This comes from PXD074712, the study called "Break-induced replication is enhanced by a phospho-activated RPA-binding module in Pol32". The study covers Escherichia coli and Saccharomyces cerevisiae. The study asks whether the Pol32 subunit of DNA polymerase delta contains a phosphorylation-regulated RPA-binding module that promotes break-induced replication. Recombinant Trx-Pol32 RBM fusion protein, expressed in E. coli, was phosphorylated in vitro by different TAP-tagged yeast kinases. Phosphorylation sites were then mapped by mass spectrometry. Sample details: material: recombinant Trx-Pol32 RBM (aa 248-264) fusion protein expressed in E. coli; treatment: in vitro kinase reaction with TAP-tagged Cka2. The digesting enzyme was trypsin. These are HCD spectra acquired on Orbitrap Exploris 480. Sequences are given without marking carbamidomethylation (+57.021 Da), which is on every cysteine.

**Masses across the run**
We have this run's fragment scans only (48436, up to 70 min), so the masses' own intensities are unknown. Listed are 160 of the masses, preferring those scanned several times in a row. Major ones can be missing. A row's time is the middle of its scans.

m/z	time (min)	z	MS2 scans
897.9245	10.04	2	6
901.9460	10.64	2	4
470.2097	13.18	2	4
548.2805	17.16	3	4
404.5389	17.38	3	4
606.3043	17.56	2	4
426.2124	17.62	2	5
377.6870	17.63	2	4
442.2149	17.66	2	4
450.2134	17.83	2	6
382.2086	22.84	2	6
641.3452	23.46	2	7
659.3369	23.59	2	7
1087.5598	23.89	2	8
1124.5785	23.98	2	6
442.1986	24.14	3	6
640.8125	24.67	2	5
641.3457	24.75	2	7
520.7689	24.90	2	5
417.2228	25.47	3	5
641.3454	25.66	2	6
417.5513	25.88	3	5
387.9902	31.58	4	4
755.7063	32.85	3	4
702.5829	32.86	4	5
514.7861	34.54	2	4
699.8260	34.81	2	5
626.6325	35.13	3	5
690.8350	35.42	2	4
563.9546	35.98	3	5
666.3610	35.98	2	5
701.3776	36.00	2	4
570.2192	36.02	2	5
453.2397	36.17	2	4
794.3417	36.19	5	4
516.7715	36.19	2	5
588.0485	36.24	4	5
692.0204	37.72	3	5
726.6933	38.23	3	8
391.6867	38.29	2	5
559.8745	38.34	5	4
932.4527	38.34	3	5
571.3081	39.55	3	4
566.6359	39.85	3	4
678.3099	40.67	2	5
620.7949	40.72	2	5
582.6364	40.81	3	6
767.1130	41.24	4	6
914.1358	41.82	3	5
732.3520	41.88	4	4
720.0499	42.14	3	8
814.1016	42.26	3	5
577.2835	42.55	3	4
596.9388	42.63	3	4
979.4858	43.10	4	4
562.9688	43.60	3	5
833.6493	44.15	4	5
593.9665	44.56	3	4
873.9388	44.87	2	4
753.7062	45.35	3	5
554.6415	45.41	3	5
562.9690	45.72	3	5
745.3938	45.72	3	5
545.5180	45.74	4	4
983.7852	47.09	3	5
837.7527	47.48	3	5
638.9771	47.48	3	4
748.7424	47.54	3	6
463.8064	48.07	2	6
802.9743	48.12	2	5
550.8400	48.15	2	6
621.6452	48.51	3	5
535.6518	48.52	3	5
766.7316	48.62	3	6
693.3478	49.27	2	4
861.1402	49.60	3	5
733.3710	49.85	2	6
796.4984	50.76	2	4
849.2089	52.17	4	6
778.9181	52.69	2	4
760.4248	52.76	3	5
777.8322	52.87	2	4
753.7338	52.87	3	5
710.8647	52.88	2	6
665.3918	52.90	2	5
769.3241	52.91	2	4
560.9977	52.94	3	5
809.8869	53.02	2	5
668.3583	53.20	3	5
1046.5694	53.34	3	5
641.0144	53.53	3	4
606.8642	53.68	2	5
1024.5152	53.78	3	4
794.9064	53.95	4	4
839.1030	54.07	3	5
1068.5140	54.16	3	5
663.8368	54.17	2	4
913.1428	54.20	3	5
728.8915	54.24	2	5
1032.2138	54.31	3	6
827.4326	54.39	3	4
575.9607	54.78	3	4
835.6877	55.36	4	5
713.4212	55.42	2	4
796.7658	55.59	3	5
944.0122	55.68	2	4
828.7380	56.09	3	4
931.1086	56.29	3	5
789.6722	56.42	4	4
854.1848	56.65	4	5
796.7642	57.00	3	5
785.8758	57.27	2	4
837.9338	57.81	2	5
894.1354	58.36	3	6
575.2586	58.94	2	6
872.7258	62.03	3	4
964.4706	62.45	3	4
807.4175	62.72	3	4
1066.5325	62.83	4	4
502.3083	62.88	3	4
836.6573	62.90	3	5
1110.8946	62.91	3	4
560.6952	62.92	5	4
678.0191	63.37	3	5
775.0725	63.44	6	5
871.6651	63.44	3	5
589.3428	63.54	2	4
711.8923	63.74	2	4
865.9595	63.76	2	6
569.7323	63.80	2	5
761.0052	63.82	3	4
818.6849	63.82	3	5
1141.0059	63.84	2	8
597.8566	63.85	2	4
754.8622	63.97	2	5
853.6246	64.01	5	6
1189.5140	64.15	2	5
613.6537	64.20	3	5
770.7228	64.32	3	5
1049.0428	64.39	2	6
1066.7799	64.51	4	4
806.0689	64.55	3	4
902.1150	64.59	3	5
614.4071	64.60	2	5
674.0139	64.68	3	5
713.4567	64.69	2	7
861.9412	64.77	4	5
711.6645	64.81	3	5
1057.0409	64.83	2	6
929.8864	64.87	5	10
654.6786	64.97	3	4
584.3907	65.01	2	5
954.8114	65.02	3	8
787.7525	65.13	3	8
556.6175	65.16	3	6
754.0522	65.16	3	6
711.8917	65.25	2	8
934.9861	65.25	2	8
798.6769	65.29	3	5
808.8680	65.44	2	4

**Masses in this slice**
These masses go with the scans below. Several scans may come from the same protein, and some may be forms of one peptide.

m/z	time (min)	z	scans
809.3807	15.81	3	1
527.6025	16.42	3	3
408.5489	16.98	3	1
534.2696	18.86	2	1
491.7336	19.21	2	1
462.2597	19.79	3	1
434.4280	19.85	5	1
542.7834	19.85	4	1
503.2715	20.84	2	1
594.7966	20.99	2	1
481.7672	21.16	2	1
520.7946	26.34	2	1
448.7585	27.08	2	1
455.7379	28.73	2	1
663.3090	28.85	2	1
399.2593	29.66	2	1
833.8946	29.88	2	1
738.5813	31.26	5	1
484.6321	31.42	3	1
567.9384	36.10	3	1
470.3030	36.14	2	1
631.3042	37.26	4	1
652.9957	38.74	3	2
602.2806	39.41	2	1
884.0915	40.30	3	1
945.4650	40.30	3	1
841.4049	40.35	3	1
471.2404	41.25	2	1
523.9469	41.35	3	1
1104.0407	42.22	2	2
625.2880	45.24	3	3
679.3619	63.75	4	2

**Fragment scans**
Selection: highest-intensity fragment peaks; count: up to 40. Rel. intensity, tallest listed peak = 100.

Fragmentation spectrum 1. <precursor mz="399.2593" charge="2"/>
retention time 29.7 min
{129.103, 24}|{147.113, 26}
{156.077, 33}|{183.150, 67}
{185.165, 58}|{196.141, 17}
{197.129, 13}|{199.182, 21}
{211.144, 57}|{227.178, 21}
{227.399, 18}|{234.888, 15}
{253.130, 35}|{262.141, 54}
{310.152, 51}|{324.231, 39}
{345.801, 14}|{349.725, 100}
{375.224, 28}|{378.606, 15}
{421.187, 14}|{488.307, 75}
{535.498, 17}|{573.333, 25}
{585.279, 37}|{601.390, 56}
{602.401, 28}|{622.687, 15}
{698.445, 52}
Peaks accounted for: 129.103 [y1-H2O], 147.113 [y1], 197.129 [b2], 262.141 [y2], 324.231 [int(PLI)], 349.725 [y6^2], 375.224 [y3], 488.307 [y4], 601.390 [y5], 698.445 [y6]
Peptide candidates: {"VPLIIDK": "95%"}
From: Coenzyme A biosynthesis protein 3 (CAB3, P36076, Saccharomyces cerevisiae) (or a close relative)

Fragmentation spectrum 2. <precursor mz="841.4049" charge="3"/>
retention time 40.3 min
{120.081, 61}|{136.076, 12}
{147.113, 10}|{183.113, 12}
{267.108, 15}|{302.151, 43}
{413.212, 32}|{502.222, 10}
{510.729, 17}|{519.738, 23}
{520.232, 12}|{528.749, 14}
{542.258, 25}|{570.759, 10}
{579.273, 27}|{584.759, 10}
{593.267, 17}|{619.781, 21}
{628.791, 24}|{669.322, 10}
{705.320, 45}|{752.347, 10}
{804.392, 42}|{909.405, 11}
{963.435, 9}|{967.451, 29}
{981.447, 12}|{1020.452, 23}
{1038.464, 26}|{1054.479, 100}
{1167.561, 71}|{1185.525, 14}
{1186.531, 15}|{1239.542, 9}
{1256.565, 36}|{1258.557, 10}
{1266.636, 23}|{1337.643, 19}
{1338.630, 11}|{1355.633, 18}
Peaks accounted for: 120.081 [immonium F], 136.076 [immonium Y], 147.113 [y1], 267.108 [int(EH)], 413.212 [y3], 510.729 [b10-H2O^2], 519.738 [b10^2], 542.258 [y4], 584.759 [b11-NH3^2], 593.267 [b11^2], 619.781 [b12-H2O^2], 628.791 [b12^2], 669.322 [b13-H2O^2], 705.320 [y5], 752.347 [b7], 804.392 [y6], 963.435 [b9-H2O], 967.451 [y7], 981.447 [b9], 1020.452 [b10-H2O], 1038.464 [b10], 1054.479 [y8], 1167.561 [y9], 1185.525 [b11], 1186.531 [b11 13C], 1239.542 [b12-NH3], 1256.565 [b12], 1266.636 [y10], 1337.643 [b13-H2O], 1338.630 [b13-NH3], 1355.633 [b13]
Peptide candidates: {"EATQQHGTQGFAVLSYVYEHEK": "99%"}
From: Nickel-responsive regulator (nikR, P0A6Z8)

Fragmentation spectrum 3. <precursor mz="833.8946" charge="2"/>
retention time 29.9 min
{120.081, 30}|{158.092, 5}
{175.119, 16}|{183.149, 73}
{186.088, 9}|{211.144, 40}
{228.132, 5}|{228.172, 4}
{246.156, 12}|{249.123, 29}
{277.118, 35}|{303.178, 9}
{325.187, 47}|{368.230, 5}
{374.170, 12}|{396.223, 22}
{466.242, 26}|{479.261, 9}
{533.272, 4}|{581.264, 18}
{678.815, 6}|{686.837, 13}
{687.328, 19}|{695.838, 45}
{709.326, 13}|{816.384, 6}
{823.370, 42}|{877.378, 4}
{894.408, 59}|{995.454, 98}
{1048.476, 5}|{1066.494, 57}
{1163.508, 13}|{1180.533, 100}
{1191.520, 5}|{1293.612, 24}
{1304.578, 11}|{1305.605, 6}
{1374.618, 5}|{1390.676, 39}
Peaks accounted for: 120.081 [immonium F], 158.092 [y1-NH3], 175.119 [y1], 183.149 [int(PL-CO)], 186.088 [int(NA)], 211.144 [int(PL)], 249.123 [a2], 277.118 [b2], 303.178 [y2], 325.187 [int(PLN)], 374.170 [b3], 396.223 [int(PLNA)], 466.242 [y3], 581.264 [y4], 686.837 [y12-H2O^2], 687.328 [y12-NH3^2], 695.838 [y12^2], 709.326 [y5], 823.370 [y6], 877.378 [y7-NH3], 894.408 [y7], 995.454 [y8], 1048.476 [y9-H2O], 1066.494 [y9], 1163.508 [y10-NH3], 1180.533 [y10], 1293.612 [y11], 1390.676 [y12]
Peptide candidates: {"FEPLNATANQDYQR": "99%"}
From: Endolytic peptidoglycan transglycosylase RlpA (rlpA, P10100)

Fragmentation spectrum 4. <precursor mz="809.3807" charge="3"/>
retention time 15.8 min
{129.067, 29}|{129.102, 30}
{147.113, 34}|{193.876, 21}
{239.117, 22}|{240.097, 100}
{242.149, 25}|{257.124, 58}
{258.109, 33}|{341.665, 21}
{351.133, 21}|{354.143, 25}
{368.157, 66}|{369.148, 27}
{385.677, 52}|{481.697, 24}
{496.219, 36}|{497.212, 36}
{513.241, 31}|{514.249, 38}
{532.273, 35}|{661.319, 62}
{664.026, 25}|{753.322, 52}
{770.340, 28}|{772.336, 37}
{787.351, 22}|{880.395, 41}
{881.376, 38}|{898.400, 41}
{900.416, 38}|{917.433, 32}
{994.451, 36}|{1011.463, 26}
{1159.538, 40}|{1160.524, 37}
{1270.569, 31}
Peaks accounted for: 129.102 [y1-H2O], 147.113 [y1], 239.117 [b2-H2O], 240.097 [b2-NH3], 242.149 [int(QL)], 257.124 [b2], 258.109 [int(QE)], 368.157 [b3-NH3], 496.219 [b4-NH3], 513.241 [b4], 514.249 [y8-H2O^2], 532.273 [y4], 661.319 [y5], 753.322 [b6-NH3], 770.340 [b6], 880.395 [b7-H2O], 881.376 [b7-NH3], 898.400 [b7], 900.416 [y7-NH3], 917.433 [y7], 994.451 [b8-NH3], 1159.538 [y9], 1270.569 [y10-NH3]
Peptide candidates: {"QQQQQEQLQQNQQQEEQQK": "99%"}
From: Coenzyme A biosynthesis protein 3 (CAB3, P36076, Saccharomyces cerevisiae)

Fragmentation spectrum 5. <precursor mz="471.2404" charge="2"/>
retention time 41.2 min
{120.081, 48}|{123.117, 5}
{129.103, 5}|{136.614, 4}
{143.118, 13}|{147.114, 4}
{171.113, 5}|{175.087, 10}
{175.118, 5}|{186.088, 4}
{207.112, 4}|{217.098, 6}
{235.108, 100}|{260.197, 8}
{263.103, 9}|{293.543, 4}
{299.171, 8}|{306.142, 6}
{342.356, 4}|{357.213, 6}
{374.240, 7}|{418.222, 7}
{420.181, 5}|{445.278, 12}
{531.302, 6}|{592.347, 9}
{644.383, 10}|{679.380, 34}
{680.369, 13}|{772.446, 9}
Peaks accounted for: 120.081 [immonium F], 129.103 [y1-H2O], 147.114 [y1], 186.088 [int(AN)], 235.108 [a2], 260.197 [y2], 263.103 [b2], 357.213 [y3-NH3], 374.240 [y3], 445.278 [y4], 592.347 [y5], 679.380 [y6]
Peptide candidates: {"DFSFANLK": "99%"}
From: Coenzyme A biosynthesis protein 3 (CAB3, P36076, Saccharomyces cerevisiae)
Likely co-fragmented peptide: GLQLIGWR, 2+, precursor 471.78. Ions: 171.113 [b2], 175.118 [y1], 299.171 [b3], 418.222 [y3], 531.302 [y4], 772.446 [y6]

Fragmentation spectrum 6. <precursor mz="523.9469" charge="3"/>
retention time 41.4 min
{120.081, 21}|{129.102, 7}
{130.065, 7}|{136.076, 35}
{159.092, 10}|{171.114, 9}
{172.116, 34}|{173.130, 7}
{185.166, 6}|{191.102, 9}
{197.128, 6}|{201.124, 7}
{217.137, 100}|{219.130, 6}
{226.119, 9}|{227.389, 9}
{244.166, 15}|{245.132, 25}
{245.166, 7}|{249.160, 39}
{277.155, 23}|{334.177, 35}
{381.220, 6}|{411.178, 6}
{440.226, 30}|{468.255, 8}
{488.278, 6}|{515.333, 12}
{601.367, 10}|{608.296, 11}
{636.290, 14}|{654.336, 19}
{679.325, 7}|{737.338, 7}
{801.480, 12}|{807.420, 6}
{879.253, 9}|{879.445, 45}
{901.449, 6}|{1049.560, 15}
Peaks accounted for: 129.102 [y1-H2O], 136.076 [immonium Y], 159.092 [immonium W], 171.114 [int(IG)], 217.137 [a2], 226.119 [y4-NH3^2], 244.166 [y2], 245.132 [b2], 249.160 [int(IY-CO)], 277.155 [int(IY)], 334.177 [int(YIG)], 381.220 [y3], 411.178 [int(WSH)], 440.226 [y7^2], 468.255 [y4], 636.290 [int(PQWSH)], 654.336 [y5], 879.445 [y7], 1049.560 [y9]
Peptide candidates: {"MIYIGLPQWSHPK": "99%"}
From: UPF0759 protein YecE (yecE, Q8XCI6)

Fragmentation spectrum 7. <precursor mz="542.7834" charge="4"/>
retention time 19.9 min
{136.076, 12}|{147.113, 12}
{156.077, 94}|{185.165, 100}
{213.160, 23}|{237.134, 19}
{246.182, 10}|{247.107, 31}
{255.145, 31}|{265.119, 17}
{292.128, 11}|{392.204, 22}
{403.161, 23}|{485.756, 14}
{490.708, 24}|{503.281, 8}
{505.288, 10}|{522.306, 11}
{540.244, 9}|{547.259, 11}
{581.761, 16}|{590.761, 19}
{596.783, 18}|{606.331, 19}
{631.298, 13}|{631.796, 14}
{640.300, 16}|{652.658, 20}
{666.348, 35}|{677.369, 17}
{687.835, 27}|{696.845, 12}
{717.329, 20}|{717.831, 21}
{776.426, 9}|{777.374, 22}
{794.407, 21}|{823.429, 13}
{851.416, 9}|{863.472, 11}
Peaks accounted for: 156.077 [y1], 185.165 [a2], 213.160 [b2], 237.134 [y2-H2O], 255.145 [y2], 392.204 [y3], 505.288 [y4], 540.244 [int(QHHH)], 596.783 [b10^2], 606.331 [y5], 652.658 [y17^3], 677.369 [y6], 687.835 [b12-H2O^2], 696.845 [b12^2], 863.472 [y8]
Peptide candidates: {"IVSTQHHHHDLSVATLHVH": "99%"}
From: Nickel-responsive regulator (nikR, P0A6Z8)

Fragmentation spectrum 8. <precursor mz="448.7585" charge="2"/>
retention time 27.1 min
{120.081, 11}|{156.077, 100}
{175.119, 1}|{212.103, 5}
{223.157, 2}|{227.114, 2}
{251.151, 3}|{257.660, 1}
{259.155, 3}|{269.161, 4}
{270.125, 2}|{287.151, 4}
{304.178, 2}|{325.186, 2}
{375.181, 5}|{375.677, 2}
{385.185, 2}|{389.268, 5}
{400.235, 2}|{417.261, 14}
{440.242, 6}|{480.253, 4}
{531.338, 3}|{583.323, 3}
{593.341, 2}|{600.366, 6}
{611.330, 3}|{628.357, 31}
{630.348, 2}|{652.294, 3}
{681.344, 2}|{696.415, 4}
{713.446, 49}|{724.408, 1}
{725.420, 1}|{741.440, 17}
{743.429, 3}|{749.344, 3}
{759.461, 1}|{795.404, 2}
Peaks accounted for: 120.081 [immonium F], 156.077 [y1], 212.103 [int(PN)], 251.151 [y2-H2O], 257.660 [b4^2], 269.161 [y2], 287.151 [b2-NH3], 304.178 [b2], 325.186 [int(LPN)], 389.268 [a3], 400.235 [b3-NH3], 417.261 [b3], 440.242 [precursor-NH3^2], 480.253 [y4], 593.341 [y5], 600.366 [a5], 611.330 [b5-NH3], 628.357 [b5], 713.446 [a6], 724.408 [b6-NH3], 741.440 [b6]
Peptide candidates: {"RFLPNLH": "95%"}
From: Large ribosomal subunit protein bL28 (rpmB, P0A7M4)

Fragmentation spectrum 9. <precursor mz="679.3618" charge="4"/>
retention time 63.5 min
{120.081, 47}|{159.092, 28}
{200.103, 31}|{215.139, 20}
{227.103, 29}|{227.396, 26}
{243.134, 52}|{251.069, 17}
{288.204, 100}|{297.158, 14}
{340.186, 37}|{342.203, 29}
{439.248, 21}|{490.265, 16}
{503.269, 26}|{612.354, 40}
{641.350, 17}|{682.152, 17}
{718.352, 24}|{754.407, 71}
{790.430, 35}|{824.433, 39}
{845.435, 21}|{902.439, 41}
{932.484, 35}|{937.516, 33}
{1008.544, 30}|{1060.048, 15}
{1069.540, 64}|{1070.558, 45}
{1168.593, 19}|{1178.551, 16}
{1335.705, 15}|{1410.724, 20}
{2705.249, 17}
Peaks accounted for: 120.081 [immonium F], 159.092 [immonium W], 200.103 [int(AQ)], 215.139 [int(TL)], 227.103 [int(PE)], 243.134 [int(EL)], 288.204 [y2], 297.158 [int(QAP)], 340.186 [int(PEL)], 342.203 [int(ELV)], 503.269 [y12^3], 612.354 [b5], 641.350 [y10^2], 718.352 [y5], 754.407 [y12^2], 824.433 [b7], 845.435 [y14-NH3^2], 932.484 [y7], 937.516 [b8], 1008.544 [b9], 1069.540 [y8], 1168.593 [y9], 1410.724 [y11]
Peptide candidates: {"LFLHTPDIAQAPELVHTLWEDLR": "99%"}
From: UPF0759 protein YecE (yecE, Q8XCI6)

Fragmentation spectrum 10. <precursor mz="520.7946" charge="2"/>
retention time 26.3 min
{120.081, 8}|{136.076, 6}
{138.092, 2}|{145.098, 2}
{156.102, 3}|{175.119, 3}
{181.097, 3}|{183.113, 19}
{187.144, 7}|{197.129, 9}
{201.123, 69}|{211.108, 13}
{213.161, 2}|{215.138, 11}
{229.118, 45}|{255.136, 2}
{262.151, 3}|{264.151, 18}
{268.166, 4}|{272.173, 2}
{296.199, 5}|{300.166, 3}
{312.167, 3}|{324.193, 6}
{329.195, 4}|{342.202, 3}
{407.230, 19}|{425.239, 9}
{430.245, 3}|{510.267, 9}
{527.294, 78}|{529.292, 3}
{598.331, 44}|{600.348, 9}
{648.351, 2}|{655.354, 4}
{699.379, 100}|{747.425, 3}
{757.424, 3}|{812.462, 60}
Peaks accounted for: 175.119 [y1], 187.144 [int(IT-CO)], 197.129 [int(IT-H2O)], 201.123 [a2], 211.108 [b2-H2O], 213.161 [int(VI)], 215.138 [int(IT)], 229.118 [b2], 264.151 [y5^2], 272.173 [y2], 312.167 [y3-NH3], 324.193 [b3-H2O], 329.195 [y3], 342.202 [b3], 425.239 [b4-H2O], 430.245 [y4], 510.267 [y5-NH3], 527.294 [y5], 598.331 [y6], 699.379 [y7], 812.462 [y8]
Peptide candidates: {"EVITAPTGPR": "90%"}
From: Coenzyme A biosynthesis protein 3 (CAB3, P36076, Saccharomyces cerevisiae)

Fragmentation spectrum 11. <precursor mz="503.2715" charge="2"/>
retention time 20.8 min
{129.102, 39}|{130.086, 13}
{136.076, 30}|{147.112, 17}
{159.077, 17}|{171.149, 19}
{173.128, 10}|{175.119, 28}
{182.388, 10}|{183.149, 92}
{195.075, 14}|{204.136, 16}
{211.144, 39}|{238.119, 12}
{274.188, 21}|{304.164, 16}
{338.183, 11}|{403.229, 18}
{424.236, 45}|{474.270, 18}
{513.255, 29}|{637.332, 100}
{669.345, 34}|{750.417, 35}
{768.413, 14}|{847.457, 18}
Peaks accounted for: 129.102 [y1-H2O], 130.086 [y1-NH3], 136.076 [immonium Y], 147.112 [y1], 159.077 [b2], 183.149 [int(PI-CO)], 204.136 [y2], 211.144 [int(PI)], 238.119 [b3-H2O], 403.229 [y5], 424.236 [y9^2], 474.270 [y6], 637.332 [y7], 750.417 [y8], 847.457 [y9]
Peptide candidates: {"GTPIYAAGAGK": "99%"}
From: Uncharacterized lipoprotein YgeR (ygeR, Q46798)

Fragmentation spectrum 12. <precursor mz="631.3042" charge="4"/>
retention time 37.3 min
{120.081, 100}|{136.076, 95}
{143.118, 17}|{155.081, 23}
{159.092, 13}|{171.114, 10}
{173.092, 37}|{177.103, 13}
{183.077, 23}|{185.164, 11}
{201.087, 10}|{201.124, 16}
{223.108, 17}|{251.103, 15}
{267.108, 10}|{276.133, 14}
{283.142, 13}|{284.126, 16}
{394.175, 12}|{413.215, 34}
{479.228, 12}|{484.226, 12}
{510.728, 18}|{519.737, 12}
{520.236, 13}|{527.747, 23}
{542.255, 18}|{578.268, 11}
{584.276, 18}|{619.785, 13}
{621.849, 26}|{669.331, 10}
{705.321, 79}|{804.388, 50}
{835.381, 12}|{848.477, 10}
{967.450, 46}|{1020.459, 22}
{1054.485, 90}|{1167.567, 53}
Same neutral mass as scan 2, in a different charge state, but 3 min earlier. Shared peaks include scan 2's b10^2, y3, y4, y5, y6, y7, y8 and y9.
Peaks accounted for: 120.081 [immonium F], 136.076 [immonium Y], 143.118 [int(AV-CO)], 171.114 [int(AV)], 173.092 [a2], 183.077 [b2-H2O], 201.087 [b2], 201.124 [int(LS)], 223.108 [int(SY-CO)], 251.103 [int(SY)], 267.108 [int(EH)], 276.133 [int(GFA)], 284.126 [b3-H2O], 413.215 [y3], 484.226 [y7^2], 510.728 [b10-H2O^2], 519.737 [b10^2], 520.236 [b10^2 13C], 527.747 [y8^2], 542.255 [y4], 584.276 [y9^2], 619.785 [b12-H2O^2], 669.331 [y11^2], 705.321 [y5], 804.388 [y6], 835.381 [b8-H2O], 967.450 [y7], 1020.459 [b10-H2O], 1054.485 [y8], 1167.567 [y9]
Peptide candidates: {"EATQQHGTQGFAVLSYVYEHEK": "90%"}
From: Nickel-responsive regulator (nikR, P0A6Z8)

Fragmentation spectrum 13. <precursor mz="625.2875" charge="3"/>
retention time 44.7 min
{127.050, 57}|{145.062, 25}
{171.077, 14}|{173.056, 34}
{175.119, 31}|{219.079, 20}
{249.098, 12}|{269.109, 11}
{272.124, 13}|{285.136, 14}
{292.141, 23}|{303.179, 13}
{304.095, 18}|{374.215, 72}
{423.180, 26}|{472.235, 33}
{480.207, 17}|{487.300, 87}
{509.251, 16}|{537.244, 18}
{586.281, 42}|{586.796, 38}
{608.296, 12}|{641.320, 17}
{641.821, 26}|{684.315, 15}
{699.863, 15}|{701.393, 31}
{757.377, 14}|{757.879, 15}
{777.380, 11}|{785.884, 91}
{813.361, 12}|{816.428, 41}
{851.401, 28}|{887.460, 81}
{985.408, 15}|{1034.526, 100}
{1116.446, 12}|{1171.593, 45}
Peaks accounted for: 145.062 [a2], 173.056 [b2], 175.119 [y1], 272.124 [int(GDV)], 285.136 [int(HF)], 303.179 [y2], 304.095 [b3], 374.215 [y3], 487.300 [y4], 509.251 [y9-NH3^2], 641.320 [y11-H2O^2], 641.821 [y11-H2O^2 13C], 699.863 [y12^2], 701.393 [y6], 757.377 [y13^2], 757.879 [y13^2 13C], 777.380 [y14-NH3^2], 785.884 [y14^2], 816.428 [y7], 851.401 [y15^2], 887.460 [y8], 1034.526 [y9], 1171.593 [y10]
Peptide candidates: {"GDMGDVQHFADDVIAQR": "99%"}
From: Nickel-responsive regulator (nikR, P0A6Z8)

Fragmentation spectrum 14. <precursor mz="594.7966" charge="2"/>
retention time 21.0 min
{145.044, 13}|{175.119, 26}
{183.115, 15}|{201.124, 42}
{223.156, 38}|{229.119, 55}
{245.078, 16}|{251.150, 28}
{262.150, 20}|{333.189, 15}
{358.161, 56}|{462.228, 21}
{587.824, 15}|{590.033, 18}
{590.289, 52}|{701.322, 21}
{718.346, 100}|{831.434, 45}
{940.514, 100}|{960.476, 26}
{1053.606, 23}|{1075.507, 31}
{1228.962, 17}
Peaks accounted for: 175.119 [y1], 201.124 [a2], 229.119 [b2], 245.078 [int(DE)], 262.150 [y2], 333.189 [y3], 358.161 [b3], 462.228 [y4], 590.289 [y5], 701.322 [y6-NH3], 718.346 [y6], 831.434 [y7], 960.476 [y8], 1075.507 [y9]
Peptide candidates: {"LDELQQEASR": "99%"}
From: Nuclease SbcCD subunit C (sbcC, Q8XEJ6)

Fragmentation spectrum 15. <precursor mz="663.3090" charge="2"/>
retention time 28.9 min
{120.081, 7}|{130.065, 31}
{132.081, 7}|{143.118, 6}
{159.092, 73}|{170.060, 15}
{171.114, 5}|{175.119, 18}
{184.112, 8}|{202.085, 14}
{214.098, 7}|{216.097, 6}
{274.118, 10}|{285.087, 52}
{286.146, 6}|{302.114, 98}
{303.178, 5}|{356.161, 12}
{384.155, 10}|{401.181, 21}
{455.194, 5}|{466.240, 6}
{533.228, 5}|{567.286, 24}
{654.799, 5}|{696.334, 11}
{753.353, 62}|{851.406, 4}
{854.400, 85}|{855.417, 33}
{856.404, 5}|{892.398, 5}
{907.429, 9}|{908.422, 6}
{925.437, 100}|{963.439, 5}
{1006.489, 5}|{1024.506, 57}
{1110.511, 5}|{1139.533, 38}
Peaks accounted for: 143.118 [int(VA-CO)], 159.092 [immonium W], 171.114 [int(VA)], 175.119 [y1], 274.118 [a2], 302.114 [b2], 303.178 [y2], 401.181 [b3], 466.240 [y3], 567.286 [y4], 654.799 [precursor-NH3^2], 696.334 [y5], 753.353 [y6], 854.400 [y7], 907.429 [y8-H2O], 925.437 [y8], 1006.489 [y9-H2O], 1024.506 [y9], 1139.533 [y10]
Peptide candidates: {"WDVATGETYQR": "99%"}
From: Small ribosomal subunit protein RACK1 (ASC1, P38011, Saccharomyces cerevisiae)

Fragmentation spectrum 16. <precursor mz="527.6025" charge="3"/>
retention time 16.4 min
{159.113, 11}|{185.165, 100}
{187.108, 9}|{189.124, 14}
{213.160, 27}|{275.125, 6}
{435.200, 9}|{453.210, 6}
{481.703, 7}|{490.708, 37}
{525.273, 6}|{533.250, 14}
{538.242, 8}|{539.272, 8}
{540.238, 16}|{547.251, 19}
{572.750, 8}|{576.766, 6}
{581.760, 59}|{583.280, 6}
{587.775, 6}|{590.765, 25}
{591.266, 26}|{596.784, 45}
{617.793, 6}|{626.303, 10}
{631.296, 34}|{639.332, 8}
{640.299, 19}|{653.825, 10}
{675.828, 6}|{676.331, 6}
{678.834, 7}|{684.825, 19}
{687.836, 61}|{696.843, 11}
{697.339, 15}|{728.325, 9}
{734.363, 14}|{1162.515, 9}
Against scan 7, this peptide measures about 587.32 Da lighter. The peaks in common include that scan's b2, b10^2 and b12^2.
Peaks accounted for: 159.113 [int(VS-CO)], 185.165 [a2], 187.108 [int(VS)], 189.124 [y2], 213.160 [b2], 275.125 [int(HH)], 453.210 [int(HDLS)], 539.272 [b9^2], 587.775 [b10-H2O^2], 596.784 [b10^2], 684.825 [y12^2], 687.836 [b12-H2O^2], 696.843 [b12^2], 697.339 [b12^2 13C], 734.363 [y13^2]
Peptide candidates: {"IVSTQHHHHDLSVA": "85%"}
From: Nickel-responsive regulator (nikR, P0A6Z8)

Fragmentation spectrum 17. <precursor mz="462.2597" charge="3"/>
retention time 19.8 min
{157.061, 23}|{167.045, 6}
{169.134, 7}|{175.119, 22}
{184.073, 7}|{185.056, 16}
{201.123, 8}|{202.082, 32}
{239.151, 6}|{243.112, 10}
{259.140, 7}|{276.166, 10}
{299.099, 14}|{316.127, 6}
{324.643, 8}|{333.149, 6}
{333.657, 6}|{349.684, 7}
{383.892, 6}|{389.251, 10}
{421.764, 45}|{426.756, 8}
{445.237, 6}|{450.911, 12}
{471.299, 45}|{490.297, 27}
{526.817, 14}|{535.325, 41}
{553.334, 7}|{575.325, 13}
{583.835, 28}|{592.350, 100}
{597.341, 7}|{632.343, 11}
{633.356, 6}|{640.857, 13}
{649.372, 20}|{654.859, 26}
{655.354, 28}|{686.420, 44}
Peaks accounted for: 175.119 [y1], 184.073 [b2-H2O], 185.056 [b2-NH3], 201.123 [int(VT)], 202.082 [b2], 259.140 [y2-NH3], 276.166 [y2], 299.099 [b3-NH3], 316.127 [b3], 389.251 [y3], 421.764 [y7^2], 471.299 [y8^2], 490.297 [y4], 526.817 [y9-NH3^2], 535.325 [y9^2], 583.835 [y10-NH3^2], 592.350 [y10^2], 640.857 [y11-NH3^2], 649.372 [y11^2], 686.420 [y6]
Peptide candidates: {"SNNQVRPVTLTR": "99%"}
From: Ribonuclease PH (rph, P66680)

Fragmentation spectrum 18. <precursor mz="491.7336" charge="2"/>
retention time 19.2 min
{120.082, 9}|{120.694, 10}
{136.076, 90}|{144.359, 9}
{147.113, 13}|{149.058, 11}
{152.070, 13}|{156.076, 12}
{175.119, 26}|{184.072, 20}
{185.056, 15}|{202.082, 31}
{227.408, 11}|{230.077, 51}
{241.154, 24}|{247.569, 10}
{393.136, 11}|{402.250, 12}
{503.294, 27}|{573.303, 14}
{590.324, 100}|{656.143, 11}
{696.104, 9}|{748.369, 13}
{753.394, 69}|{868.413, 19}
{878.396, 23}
Peaks accounted for: 136.076 [immonium Y], 175.119 [y1], 202.082 [a2], 230.077 [b2], 393.136 [b3], 402.250 [y3], 503.294 [y4], 573.303 [y5-NH3], 590.324 [y5], 753.394 [y6], 868.413 [y7]
Peptide candidates: {"NDYSTNLR": "99%"}
From: Coenzyme A biosynthesis protein 3 (CAB3, P36076, Saccharomyces cerevisiae)

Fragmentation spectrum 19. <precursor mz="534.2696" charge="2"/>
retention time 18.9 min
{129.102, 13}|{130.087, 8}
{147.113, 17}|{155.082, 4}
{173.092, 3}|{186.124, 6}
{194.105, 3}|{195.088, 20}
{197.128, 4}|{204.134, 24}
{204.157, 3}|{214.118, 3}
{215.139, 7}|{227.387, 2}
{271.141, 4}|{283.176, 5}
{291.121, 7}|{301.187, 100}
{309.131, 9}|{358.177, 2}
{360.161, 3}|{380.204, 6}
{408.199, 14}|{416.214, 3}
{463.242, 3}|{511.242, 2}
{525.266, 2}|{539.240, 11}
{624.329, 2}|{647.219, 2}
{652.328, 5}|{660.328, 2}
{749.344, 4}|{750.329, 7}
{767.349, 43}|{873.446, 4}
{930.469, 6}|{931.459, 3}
Peaks accounted for: 129.102 [y1-H2O], 130.087 [y1-NH3], 147.113 [y1], 155.082 [int(PG)], 186.124 [y2-H2O], 195.088 [b2], 204.134 [y2], 214.118 [int(NV)], 271.141 [int(GNV)], 283.176 [y3-H2O], 291.121 [b3-H2O], 301.187 [y3], 309.131 [b3], 360.161 [int(MLD)], 380.204 [y7^2], 408.199 [b4], 416.214 [y4], 511.242 [a5], 525.266 [precursor-H2O^2], 539.240 [b5], 624.329 [a6], 652.328 [b6], 749.344 [b7-H2O], 750.329 [b7-NH3], 767.349 [b7], 873.446 [y8], 930.469 [y9]
Peptide candidates: {"HGNVMLDPGK": "99%"}
From: Transcriptional regulatory protein QseB (qseB, Q8XBS3)

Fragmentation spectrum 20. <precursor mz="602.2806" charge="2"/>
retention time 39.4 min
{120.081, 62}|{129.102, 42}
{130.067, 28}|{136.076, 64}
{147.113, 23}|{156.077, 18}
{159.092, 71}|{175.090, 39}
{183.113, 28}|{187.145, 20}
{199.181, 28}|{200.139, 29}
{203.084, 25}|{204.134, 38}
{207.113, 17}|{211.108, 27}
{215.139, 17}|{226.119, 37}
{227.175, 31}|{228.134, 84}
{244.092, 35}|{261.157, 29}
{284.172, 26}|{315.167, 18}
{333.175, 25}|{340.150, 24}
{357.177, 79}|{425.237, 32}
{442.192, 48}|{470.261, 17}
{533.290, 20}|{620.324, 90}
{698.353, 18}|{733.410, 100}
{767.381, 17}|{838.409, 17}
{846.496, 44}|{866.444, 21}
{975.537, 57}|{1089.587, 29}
Peaks accounted for: 120.081 [immonium F], 129.102 [y1-H2O], 136.076 [immonium Y], 147.113 [y1], 175.090 [a2], 203.084 [b2], 261.157 [y2], 767.381 [y6], 838.409 [y7]
Peptide candidates: {"MAYAMDFINK": "99%"}
From: ATP-dependent lipid A-core flippase (msbA, P60753)

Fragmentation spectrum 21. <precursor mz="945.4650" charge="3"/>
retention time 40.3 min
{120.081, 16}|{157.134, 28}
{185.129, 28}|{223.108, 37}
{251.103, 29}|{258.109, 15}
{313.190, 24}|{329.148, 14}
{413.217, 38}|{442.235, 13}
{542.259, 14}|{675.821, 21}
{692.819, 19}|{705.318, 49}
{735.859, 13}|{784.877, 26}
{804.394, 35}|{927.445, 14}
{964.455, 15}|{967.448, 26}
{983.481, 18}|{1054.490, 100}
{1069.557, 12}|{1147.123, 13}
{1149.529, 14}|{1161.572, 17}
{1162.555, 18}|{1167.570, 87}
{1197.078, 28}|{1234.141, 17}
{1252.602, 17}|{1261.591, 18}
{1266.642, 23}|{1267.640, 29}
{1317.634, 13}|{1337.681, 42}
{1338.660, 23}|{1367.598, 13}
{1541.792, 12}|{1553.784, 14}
Against scan 2, this peptide measures about 312.18 Da heavier. The peaks in common include that scan's y3, y4, y5, y6, y7, y8, y9 and y10. Moved by the same mass, divided by the ion's charge: that scan's b10^2 to 675.821 (b13^2 here), b12^2 to 784.877 (b15^2 here).
Peaks accounted for: 120.081 [immonium F], 157.134 [a2], 185.129 [b2], 223.108 [int(SY-CO)], 251.103 [int(SY)], 258.109 [int(QE)], 313.190 [b3], 329.148 [int(AQE)], 413.217 [y3], 442.235 [b4], 542.259 [y4], 675.821 [b13^2], 705.318 [y5], 784.877 [b15^2], 804.394 [y6], 967.448 [y7], 1054.490 [y8], 1161.572 [y20^2], 1167.570 [y9], 1197.078 [y21^2], 1252.602 [y22-H2O^2], 1261.591 [y22^2], 1266.642 [y10], 1267.640 [y10 13C], 1337.681 [y11], 1541.792 [y13]
Peptide candidates: {"LAQEATQQHGTQGFAVLSYVYEHEK": "99%"}
From: Nickel-responsive regulator (nikR, P0A6Z8)

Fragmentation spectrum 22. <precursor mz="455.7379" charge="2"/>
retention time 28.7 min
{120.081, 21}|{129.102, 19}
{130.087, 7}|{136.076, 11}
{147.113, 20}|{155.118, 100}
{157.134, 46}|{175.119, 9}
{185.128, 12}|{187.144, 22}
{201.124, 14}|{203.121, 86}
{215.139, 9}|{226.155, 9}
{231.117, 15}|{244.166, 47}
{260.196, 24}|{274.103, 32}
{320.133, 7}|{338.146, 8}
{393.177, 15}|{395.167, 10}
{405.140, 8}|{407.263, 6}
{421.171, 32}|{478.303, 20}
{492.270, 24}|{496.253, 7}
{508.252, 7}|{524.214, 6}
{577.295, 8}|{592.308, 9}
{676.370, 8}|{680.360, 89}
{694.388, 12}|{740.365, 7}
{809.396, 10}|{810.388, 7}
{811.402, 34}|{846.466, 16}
Peaks accounted for: 120.081 [immonium F], 129.102 [y1-H2O], 130.087 [y1-NH3], 147.113 [y1], 203.121 [a2], 231.117 [b2], 260.196 [y2], 274.103 [int(SDA)], 407.263 [y3], 421.171 [int(SDAF)], 478.303 [y4], 680.360 [y6], 811.402 [y7]
Peptide candidates: {"VMSDAFIK": "99%"}
From: NAD(P) transhydrogenase subunit alpha (pntA, P07001)

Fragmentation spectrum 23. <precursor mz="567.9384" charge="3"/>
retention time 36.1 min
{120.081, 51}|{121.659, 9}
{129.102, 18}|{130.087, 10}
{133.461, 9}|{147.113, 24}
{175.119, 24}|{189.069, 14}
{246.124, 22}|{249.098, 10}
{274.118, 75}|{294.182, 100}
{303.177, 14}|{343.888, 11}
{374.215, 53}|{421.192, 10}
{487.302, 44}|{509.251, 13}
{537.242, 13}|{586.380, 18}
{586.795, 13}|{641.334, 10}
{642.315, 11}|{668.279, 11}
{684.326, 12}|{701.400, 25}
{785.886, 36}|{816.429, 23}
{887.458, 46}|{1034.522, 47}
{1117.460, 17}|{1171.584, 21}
Relative to scan 13, the neutral mass is about 172.05 Da lighter. Recurring here: scan 13's y3, y4, y6, y7, y8, y9, y10 and y14^2.
Peaks accounted for: 120.081 [immonium F], 175.119 [y1], 189.069 [b2], 303.177 [y2], 374.215 [y3], 487.302 [y4], 509.251 [y9-NH3^2], 668.279 [b6], 701.400 [y6], 785.886 [y14^2], 816.429 [y7], 887.458 [y8], 1034.522 [y9], 1171.584 [y10]
Peptide candidates: {"MGDVQHFADDVIAQR": "99%"}
From: Nickel-responsive regulator (nikR, P0A6Z8)

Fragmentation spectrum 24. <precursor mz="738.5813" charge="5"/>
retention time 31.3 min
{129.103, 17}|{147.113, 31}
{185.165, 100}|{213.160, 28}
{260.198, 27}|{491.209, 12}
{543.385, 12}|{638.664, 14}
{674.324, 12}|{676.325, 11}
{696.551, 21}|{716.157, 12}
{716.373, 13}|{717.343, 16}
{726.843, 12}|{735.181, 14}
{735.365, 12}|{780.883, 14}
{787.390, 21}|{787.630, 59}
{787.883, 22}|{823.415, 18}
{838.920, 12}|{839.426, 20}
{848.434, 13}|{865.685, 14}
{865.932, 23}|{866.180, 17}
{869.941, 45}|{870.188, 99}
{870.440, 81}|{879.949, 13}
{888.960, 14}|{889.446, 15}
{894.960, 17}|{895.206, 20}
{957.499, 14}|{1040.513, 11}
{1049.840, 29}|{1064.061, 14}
Peaks accounted for: 129.103 [y1-H2O], 147.113 [y1], 185.165 [a2], 213.160 [b2], 260.198 [y2], 543.385 [y5], 638.664 [b17^3], 735.181 [precursor-NH3^5], 823.415 [b15-H2O^2], 838.920 [y14^2], 839.426 [y14^2 13C], 879.949 [b16-H2O^2], 888.960 [b16^2], 957.499 [b17^2], 1064.061 [y18^2]
Peptide candidates: {"IVSTQHHHHDLSVATLHVHINHDDCLEIAVLK": "90%"}
From: Nickel-responsive regulator (nikR, P0A6Z8)

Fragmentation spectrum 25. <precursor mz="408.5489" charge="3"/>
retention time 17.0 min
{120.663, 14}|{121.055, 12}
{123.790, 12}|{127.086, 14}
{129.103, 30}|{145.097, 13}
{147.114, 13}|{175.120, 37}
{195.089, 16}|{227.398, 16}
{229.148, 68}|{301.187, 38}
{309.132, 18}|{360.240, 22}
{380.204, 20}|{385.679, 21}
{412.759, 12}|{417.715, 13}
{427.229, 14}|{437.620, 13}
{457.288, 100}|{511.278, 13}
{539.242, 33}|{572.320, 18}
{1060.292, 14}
Relative to scan 19, this peptide measures about 156.10 Da heavier. The peaks in common include scan 19's b2, b3 and b5. Shifted by that mass: that scan's y2 to 360.240 (y3 here), y3 to 457.288 (y4 here), y4 to 572.320 (y5 here).
Peaks accounted for: 175.120 [y1], 195.089 [b2], 229.148 [y4^2], 309.132 [b3], 360.240 [y3], 457.288 [y4], 539.242 [b5], 572.320 [y5]
Peptide candidates: {"HGNVMLDPGKR": "99%"}
From: Transcriptional regulatory protein QseB (qseB, Q8XBS3)

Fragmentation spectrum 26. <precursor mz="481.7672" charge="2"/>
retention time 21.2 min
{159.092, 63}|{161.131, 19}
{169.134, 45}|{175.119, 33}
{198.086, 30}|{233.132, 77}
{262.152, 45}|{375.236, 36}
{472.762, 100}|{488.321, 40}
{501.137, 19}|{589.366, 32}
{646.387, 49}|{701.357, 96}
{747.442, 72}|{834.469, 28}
Peaks accounted for: 175.119 [y1], 198.086 [b2-H2O], 262.152 [y2], 375.236 [y3], 472.762 [precursor-H2O^2], 488.321 [y4], 589.366 [y5], 646.387 [y6], 747.442 [y7], 834.469 [y8]
Peptide candidates: {"QSTGTLLSR": "99%"}
From: ATP-dependent lipid A-core flippase (msbA, P60753)

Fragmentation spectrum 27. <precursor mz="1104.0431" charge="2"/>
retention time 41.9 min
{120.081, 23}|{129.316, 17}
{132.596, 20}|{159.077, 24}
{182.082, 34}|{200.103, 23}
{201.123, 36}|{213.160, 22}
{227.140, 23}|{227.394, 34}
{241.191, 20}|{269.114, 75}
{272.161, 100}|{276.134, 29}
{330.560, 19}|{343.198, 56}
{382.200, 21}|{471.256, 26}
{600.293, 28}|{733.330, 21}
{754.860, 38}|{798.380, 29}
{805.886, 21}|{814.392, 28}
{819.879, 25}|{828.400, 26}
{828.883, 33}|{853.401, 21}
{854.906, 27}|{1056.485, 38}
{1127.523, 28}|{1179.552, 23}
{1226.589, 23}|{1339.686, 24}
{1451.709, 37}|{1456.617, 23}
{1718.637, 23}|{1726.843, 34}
Peaks accounted for: 120.081 [immonium F], 159.077 [b2], 182.082 [y1], 200.103 [int(AQ)], 201.123 [int(LS)], 213.160 [int(VL)], 269.114 [y2], 272.161 [b3], 276.134 [int(GFA)], 343.198 [b4], 382.200 [y3], 471.256 [b5], 600.293 [b6], 754.860 [b15^2], 819.879 [b16-NH3^2], 828.400 [b16^2], 854.906 [b17-H2O^2], 1451.709 [b14], 1726.843 [b17]
Peptide candidates: {"SALAQEATQQHGTQGFAVLSY": "99%"}
From: Nickel-responsive regulator (nikR, P0A6Z8)

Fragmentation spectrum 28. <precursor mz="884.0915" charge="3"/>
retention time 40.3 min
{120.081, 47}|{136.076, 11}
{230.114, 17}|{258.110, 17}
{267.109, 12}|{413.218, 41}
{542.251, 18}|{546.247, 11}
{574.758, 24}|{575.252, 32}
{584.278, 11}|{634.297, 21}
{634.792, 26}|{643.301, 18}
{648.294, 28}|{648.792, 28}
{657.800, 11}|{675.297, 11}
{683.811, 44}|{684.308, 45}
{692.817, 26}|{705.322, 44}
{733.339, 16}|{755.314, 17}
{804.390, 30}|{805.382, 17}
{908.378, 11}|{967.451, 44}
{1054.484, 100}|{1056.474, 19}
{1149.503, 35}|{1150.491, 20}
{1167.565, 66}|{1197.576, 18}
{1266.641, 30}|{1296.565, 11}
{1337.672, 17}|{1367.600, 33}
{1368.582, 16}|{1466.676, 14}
Against scan 2, the neutral mass is about 128.06 Da heavier. The peaks in common include that scan's y3, y4, y5, y6, y7, y8, y9 and y10. Shifted by that mass, divided by the ion's charge: that scan's b12^2 to 692.817 (b13^2 here).
Peaks accounted for: 120.081 [immonium F], 136.076 [immonium Y], 230.114 [a2], 258.110 [b2], 267.109 [int(EH)], 413.218 [y3], 542.251 [y4], 546.247 [b10-H2O^2], 574.758 [b11-H2O^2], 575.252 [b11-NH3^2], 584.278 [y9^2], 648.294 [b12-H2O^2], 648.792 [b12-NH3^2], 683.811 [b13-H2O^2], 684.308 [b13-NH3^2], 692.817 [b13^2], 705.322 [y5], 733.339 [b14-H2O^2], 804.390 [y6], 967.451 [y7], 1054.484 [y8], 1149.503 [b11-NH3], 1167.565 [y9], 1266.641 [y10], 1296.565 [b12-NH3], 1337.672 [y11], 1367.600 [b13-NH3], 1466.676 [b14-NH3]
Peptide candidates: {"QEATQQHGTQGFAVLSYVYEHEK": "90%"}
From: Nickel-responsive regulator (nikR, P0A6Z8)

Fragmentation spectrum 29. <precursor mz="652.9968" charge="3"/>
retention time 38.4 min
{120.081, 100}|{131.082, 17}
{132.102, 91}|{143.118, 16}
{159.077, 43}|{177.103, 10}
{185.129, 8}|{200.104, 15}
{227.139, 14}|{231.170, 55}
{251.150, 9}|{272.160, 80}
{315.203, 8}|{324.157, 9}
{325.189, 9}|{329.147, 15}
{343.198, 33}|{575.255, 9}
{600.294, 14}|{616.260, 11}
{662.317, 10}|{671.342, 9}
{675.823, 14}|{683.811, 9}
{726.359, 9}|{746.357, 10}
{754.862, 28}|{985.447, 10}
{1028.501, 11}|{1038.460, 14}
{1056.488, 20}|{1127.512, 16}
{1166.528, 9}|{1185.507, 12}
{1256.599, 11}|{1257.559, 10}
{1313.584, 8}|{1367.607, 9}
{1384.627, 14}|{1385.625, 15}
Compared with scan 27, the neutral mass is about 250.10 Da lighter. Recurring here: that scan's b2, b3, b4, b6 and b15^2. Moved by the same mass: that scan's y3 to 132.102 (y1 here).
Peaks accounted for: 120.081 [immonium F], 131.082 [a2], 132.102 [y1], 159.077 [b2], 185.129 [int(AL)], 200.104 [int(AQ)], 231.170 [y2], 272.160 [b3], 315.203 [a4], 325.189 [b4-H2O], 329.147 [int(AQE)], 343.198 [b4], 600.294 [b6], 662.317 [b13^2], 671.342 [b7], 754.862 [b15^2], 1028.501 [b10]
Peptide candidates: {"SALAQEATQQHGTQGFAVL": "99%"}
From: Nickel-responsive regulator (nikR, P0A6Z8)

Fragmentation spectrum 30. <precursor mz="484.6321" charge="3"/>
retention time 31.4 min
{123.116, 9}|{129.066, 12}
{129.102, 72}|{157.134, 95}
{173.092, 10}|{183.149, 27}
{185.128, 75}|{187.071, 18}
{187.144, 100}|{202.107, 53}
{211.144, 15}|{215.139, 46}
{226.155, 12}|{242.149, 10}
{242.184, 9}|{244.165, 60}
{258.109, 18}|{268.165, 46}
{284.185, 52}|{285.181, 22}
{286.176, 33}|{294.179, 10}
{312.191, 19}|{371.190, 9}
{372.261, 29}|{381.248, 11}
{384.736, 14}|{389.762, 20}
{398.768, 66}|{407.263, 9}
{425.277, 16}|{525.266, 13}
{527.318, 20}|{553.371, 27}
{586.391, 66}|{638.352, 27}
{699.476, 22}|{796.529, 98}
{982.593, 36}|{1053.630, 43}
Peaks accounted for: 129.066 [int(AG)], 129.102 [y1-H2O], 157.134 [a2], 173.092 [int(AT)], 183.149 [int(PL-CO)], 185.128 [b2], 187.071 [int(GE)], 187.144 [int(TL-CO)], 211.144 [int(PL)], 215.139 [int(TL)], 226.155 [y2-H2O], 242.149 [int(LAG)], 242.184 [int(LK)], 244.165 [y2], 258.109 [int(AGE)], 268.165 [b3-H2O], 286.176 [b3], 294.179 [int(PLT-H2O)], 312.191 [int(PLT)], 371.190 [int(LAGE)], 372.261 [y3], 381.248 [b4-H2O], 389.762 [y7-H2O^2], 398.768 [y7^2], 425.277 [int(PLTL)], 527.318 [b6], 553.371 [int(PLTLK)], 586.391 [y5], 638.352 [b7-H2O], 699.476 [y6], 796.529 [y7], 982.593 [y9], 1053.630 [y10]
Peptide candidates: {"IATLAGEPLTLKPK": "99%"}
From: Transcriptional regulatory protein QseB (qseB, Q8XBS3)

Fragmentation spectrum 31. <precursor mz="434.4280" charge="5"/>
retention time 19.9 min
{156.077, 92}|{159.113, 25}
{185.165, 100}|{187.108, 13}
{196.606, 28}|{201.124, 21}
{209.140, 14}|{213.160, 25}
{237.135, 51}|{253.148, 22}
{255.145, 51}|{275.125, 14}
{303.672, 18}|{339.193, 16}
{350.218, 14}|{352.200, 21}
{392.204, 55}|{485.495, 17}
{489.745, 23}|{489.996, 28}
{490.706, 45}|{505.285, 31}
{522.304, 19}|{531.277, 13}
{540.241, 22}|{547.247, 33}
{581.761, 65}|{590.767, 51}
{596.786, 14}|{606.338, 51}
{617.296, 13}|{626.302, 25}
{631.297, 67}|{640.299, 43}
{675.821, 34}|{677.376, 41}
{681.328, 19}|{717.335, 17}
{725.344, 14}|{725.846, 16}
Same neutral mass as scan 7, at another charge and at about the same time. The peaks in common include that scan's b2, b10^2, y1, y2, y3, y4, y5 and y6.
Peaks accounted for: 156.077 [y1], 159.113 [int(VS-CO)], 185.165 [a2], 187.108 [int(VS)], 196.606 [y3^2], 201.124 [int(LS)], 213.160 [b2], 237.135 [y2-H2O], 253.148 [y4^2], 255.145 [y2], 275.125 [int(HH)], 303.672 [y5^2], 339.193 [y6^2], 350.218 [int(LHV)], 352.200 [int(TLH)], 392.204 [y3], 505.285 [y4], 540.241 [int(QHHH)], 596.786 [b10^2], 606.338 [y5], 677.376 [y6]
Peptide candidates: {"IVSTQHHHHDLSVATLHVH": "90%"}
From: Nickel-responsive regulator (nikR, P0A6Z8)

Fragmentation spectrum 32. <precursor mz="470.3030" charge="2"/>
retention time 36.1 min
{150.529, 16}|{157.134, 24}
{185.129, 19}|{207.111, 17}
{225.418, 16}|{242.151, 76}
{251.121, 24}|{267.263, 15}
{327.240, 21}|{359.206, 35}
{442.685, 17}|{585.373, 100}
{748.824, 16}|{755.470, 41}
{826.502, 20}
Peaks accounted for: 157.134 [a2], 185.129 [b2], 242.151 [b3], 585.373 [y5], 755.470 [y7], 826.502 [y8]
Peptide candidates: {"IAGIPLTVR": "99%"}
From: Probable cyclic di-GMP phosphodiesterase PdeN (pdeN, P76446)

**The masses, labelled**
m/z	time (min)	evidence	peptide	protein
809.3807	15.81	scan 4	QQQQQEQLQQNQQQEEQQK	CAB3
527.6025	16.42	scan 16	IVSTQHHHHDLSVA	nikR
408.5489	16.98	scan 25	HGNVMLDPGKR	qseB
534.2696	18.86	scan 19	HGNVMLDPGK	qseB
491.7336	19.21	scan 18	NDYSTNLR	CAB3
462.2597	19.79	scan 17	SNNQVRPVTLTR	rph
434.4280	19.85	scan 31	IVSTQHHHHDLSVATLHVH	nikR
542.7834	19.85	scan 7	IVSTQHHHHDLSVATLHVH	nikR
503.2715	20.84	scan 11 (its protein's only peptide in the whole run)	GTPIYAAGAGK	ygeR (rests on one peptide)
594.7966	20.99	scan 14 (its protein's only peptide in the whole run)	LDELQQEASR	sbcC (rests on one peptide)
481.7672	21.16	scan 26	QSTGTLLSR	msbA
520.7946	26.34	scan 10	EVITAPTGPR	CAB3
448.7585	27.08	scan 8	RFLPNLH	rpmB
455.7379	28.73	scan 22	VMSDAFIK	pntA
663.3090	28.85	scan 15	WDVATGETYQR	ASC1
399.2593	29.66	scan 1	VPLIIDK	CAB3 (or a close relative)
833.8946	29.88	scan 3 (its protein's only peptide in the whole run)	FEPLNATANQDYQR	rlpA (rests on one peptide)
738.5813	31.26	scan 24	IVSTQHHHHDLSVATLHVHINHDDCLEIAVLK	nikR
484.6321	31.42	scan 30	IATLAGEPLTLKPK	qseB
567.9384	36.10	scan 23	MGDVQHFADDVIAQR	nikR
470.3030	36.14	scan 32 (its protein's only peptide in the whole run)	IAGIPLTVR	pdeN (rests on one peptide)
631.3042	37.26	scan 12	EATQQHGTQGFAVLSYVYEHEK	nikR
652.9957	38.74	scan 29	SALAQEATQQHGTQGFAVL	nikR
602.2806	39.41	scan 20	MAYAMDFINK	msbA
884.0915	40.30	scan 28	QEATQQHGTQGFAVLSYVYEHEK	nikR
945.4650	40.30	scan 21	LAQEATQQHGTQGFAVLSYVYEHEK	nikR
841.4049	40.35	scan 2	EATQQHGTQGFAVLSYVYEHEK	nikR
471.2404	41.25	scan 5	DFSFANLK	CAB3
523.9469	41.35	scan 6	MIYIGLPQWSHPK	yecE
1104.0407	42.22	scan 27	SALAQEATQQHGTQGFAVLSY	nikR
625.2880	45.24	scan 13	GDMGDVQHFADDVIAQR	nikR
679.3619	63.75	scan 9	LFLHTPDIAQAPELVHTLWEDLR	yecE

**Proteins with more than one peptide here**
- Scans 1, 4, 5, 10 and 18: 5 peptides of Coenzyme A biosynthesis protein 3 (CAB3, P36076, Saccharomyces cerevisiae). These scans cover residues 71-86, 147-165, 285-294 and 324-330 of its 571 residues. 1 of the peptides could also come from a close relative.
- Scans 2, 7, 12, 13, 16, 21, 23, 24, 27, 28, 29 and 31: 10 peptides of Nickel-responsive regulator (nikR, P0A6Z8). These scans cover residues 38-64 and 71-119 of its 133 residues.
- Scans 6 and 9: 2 peptides of UPF0759 protein YecE (yecE, Q8XCI6). These scans cover residues 1-13 and 231-253 of its 272 residues.
- Scans 19, 25 and 30: 3 peptides of Transcriptional regulatory protein QseB (qseB, Q8XBS3). These scans cover residues 129-153 of its 219 residues.
- Scans 20 and 26: 2 peptides of ATP-dependent lipid A-core flippase (msbA, P60753). These scans cover residues 119-127 and 456-465 of its 582 residues.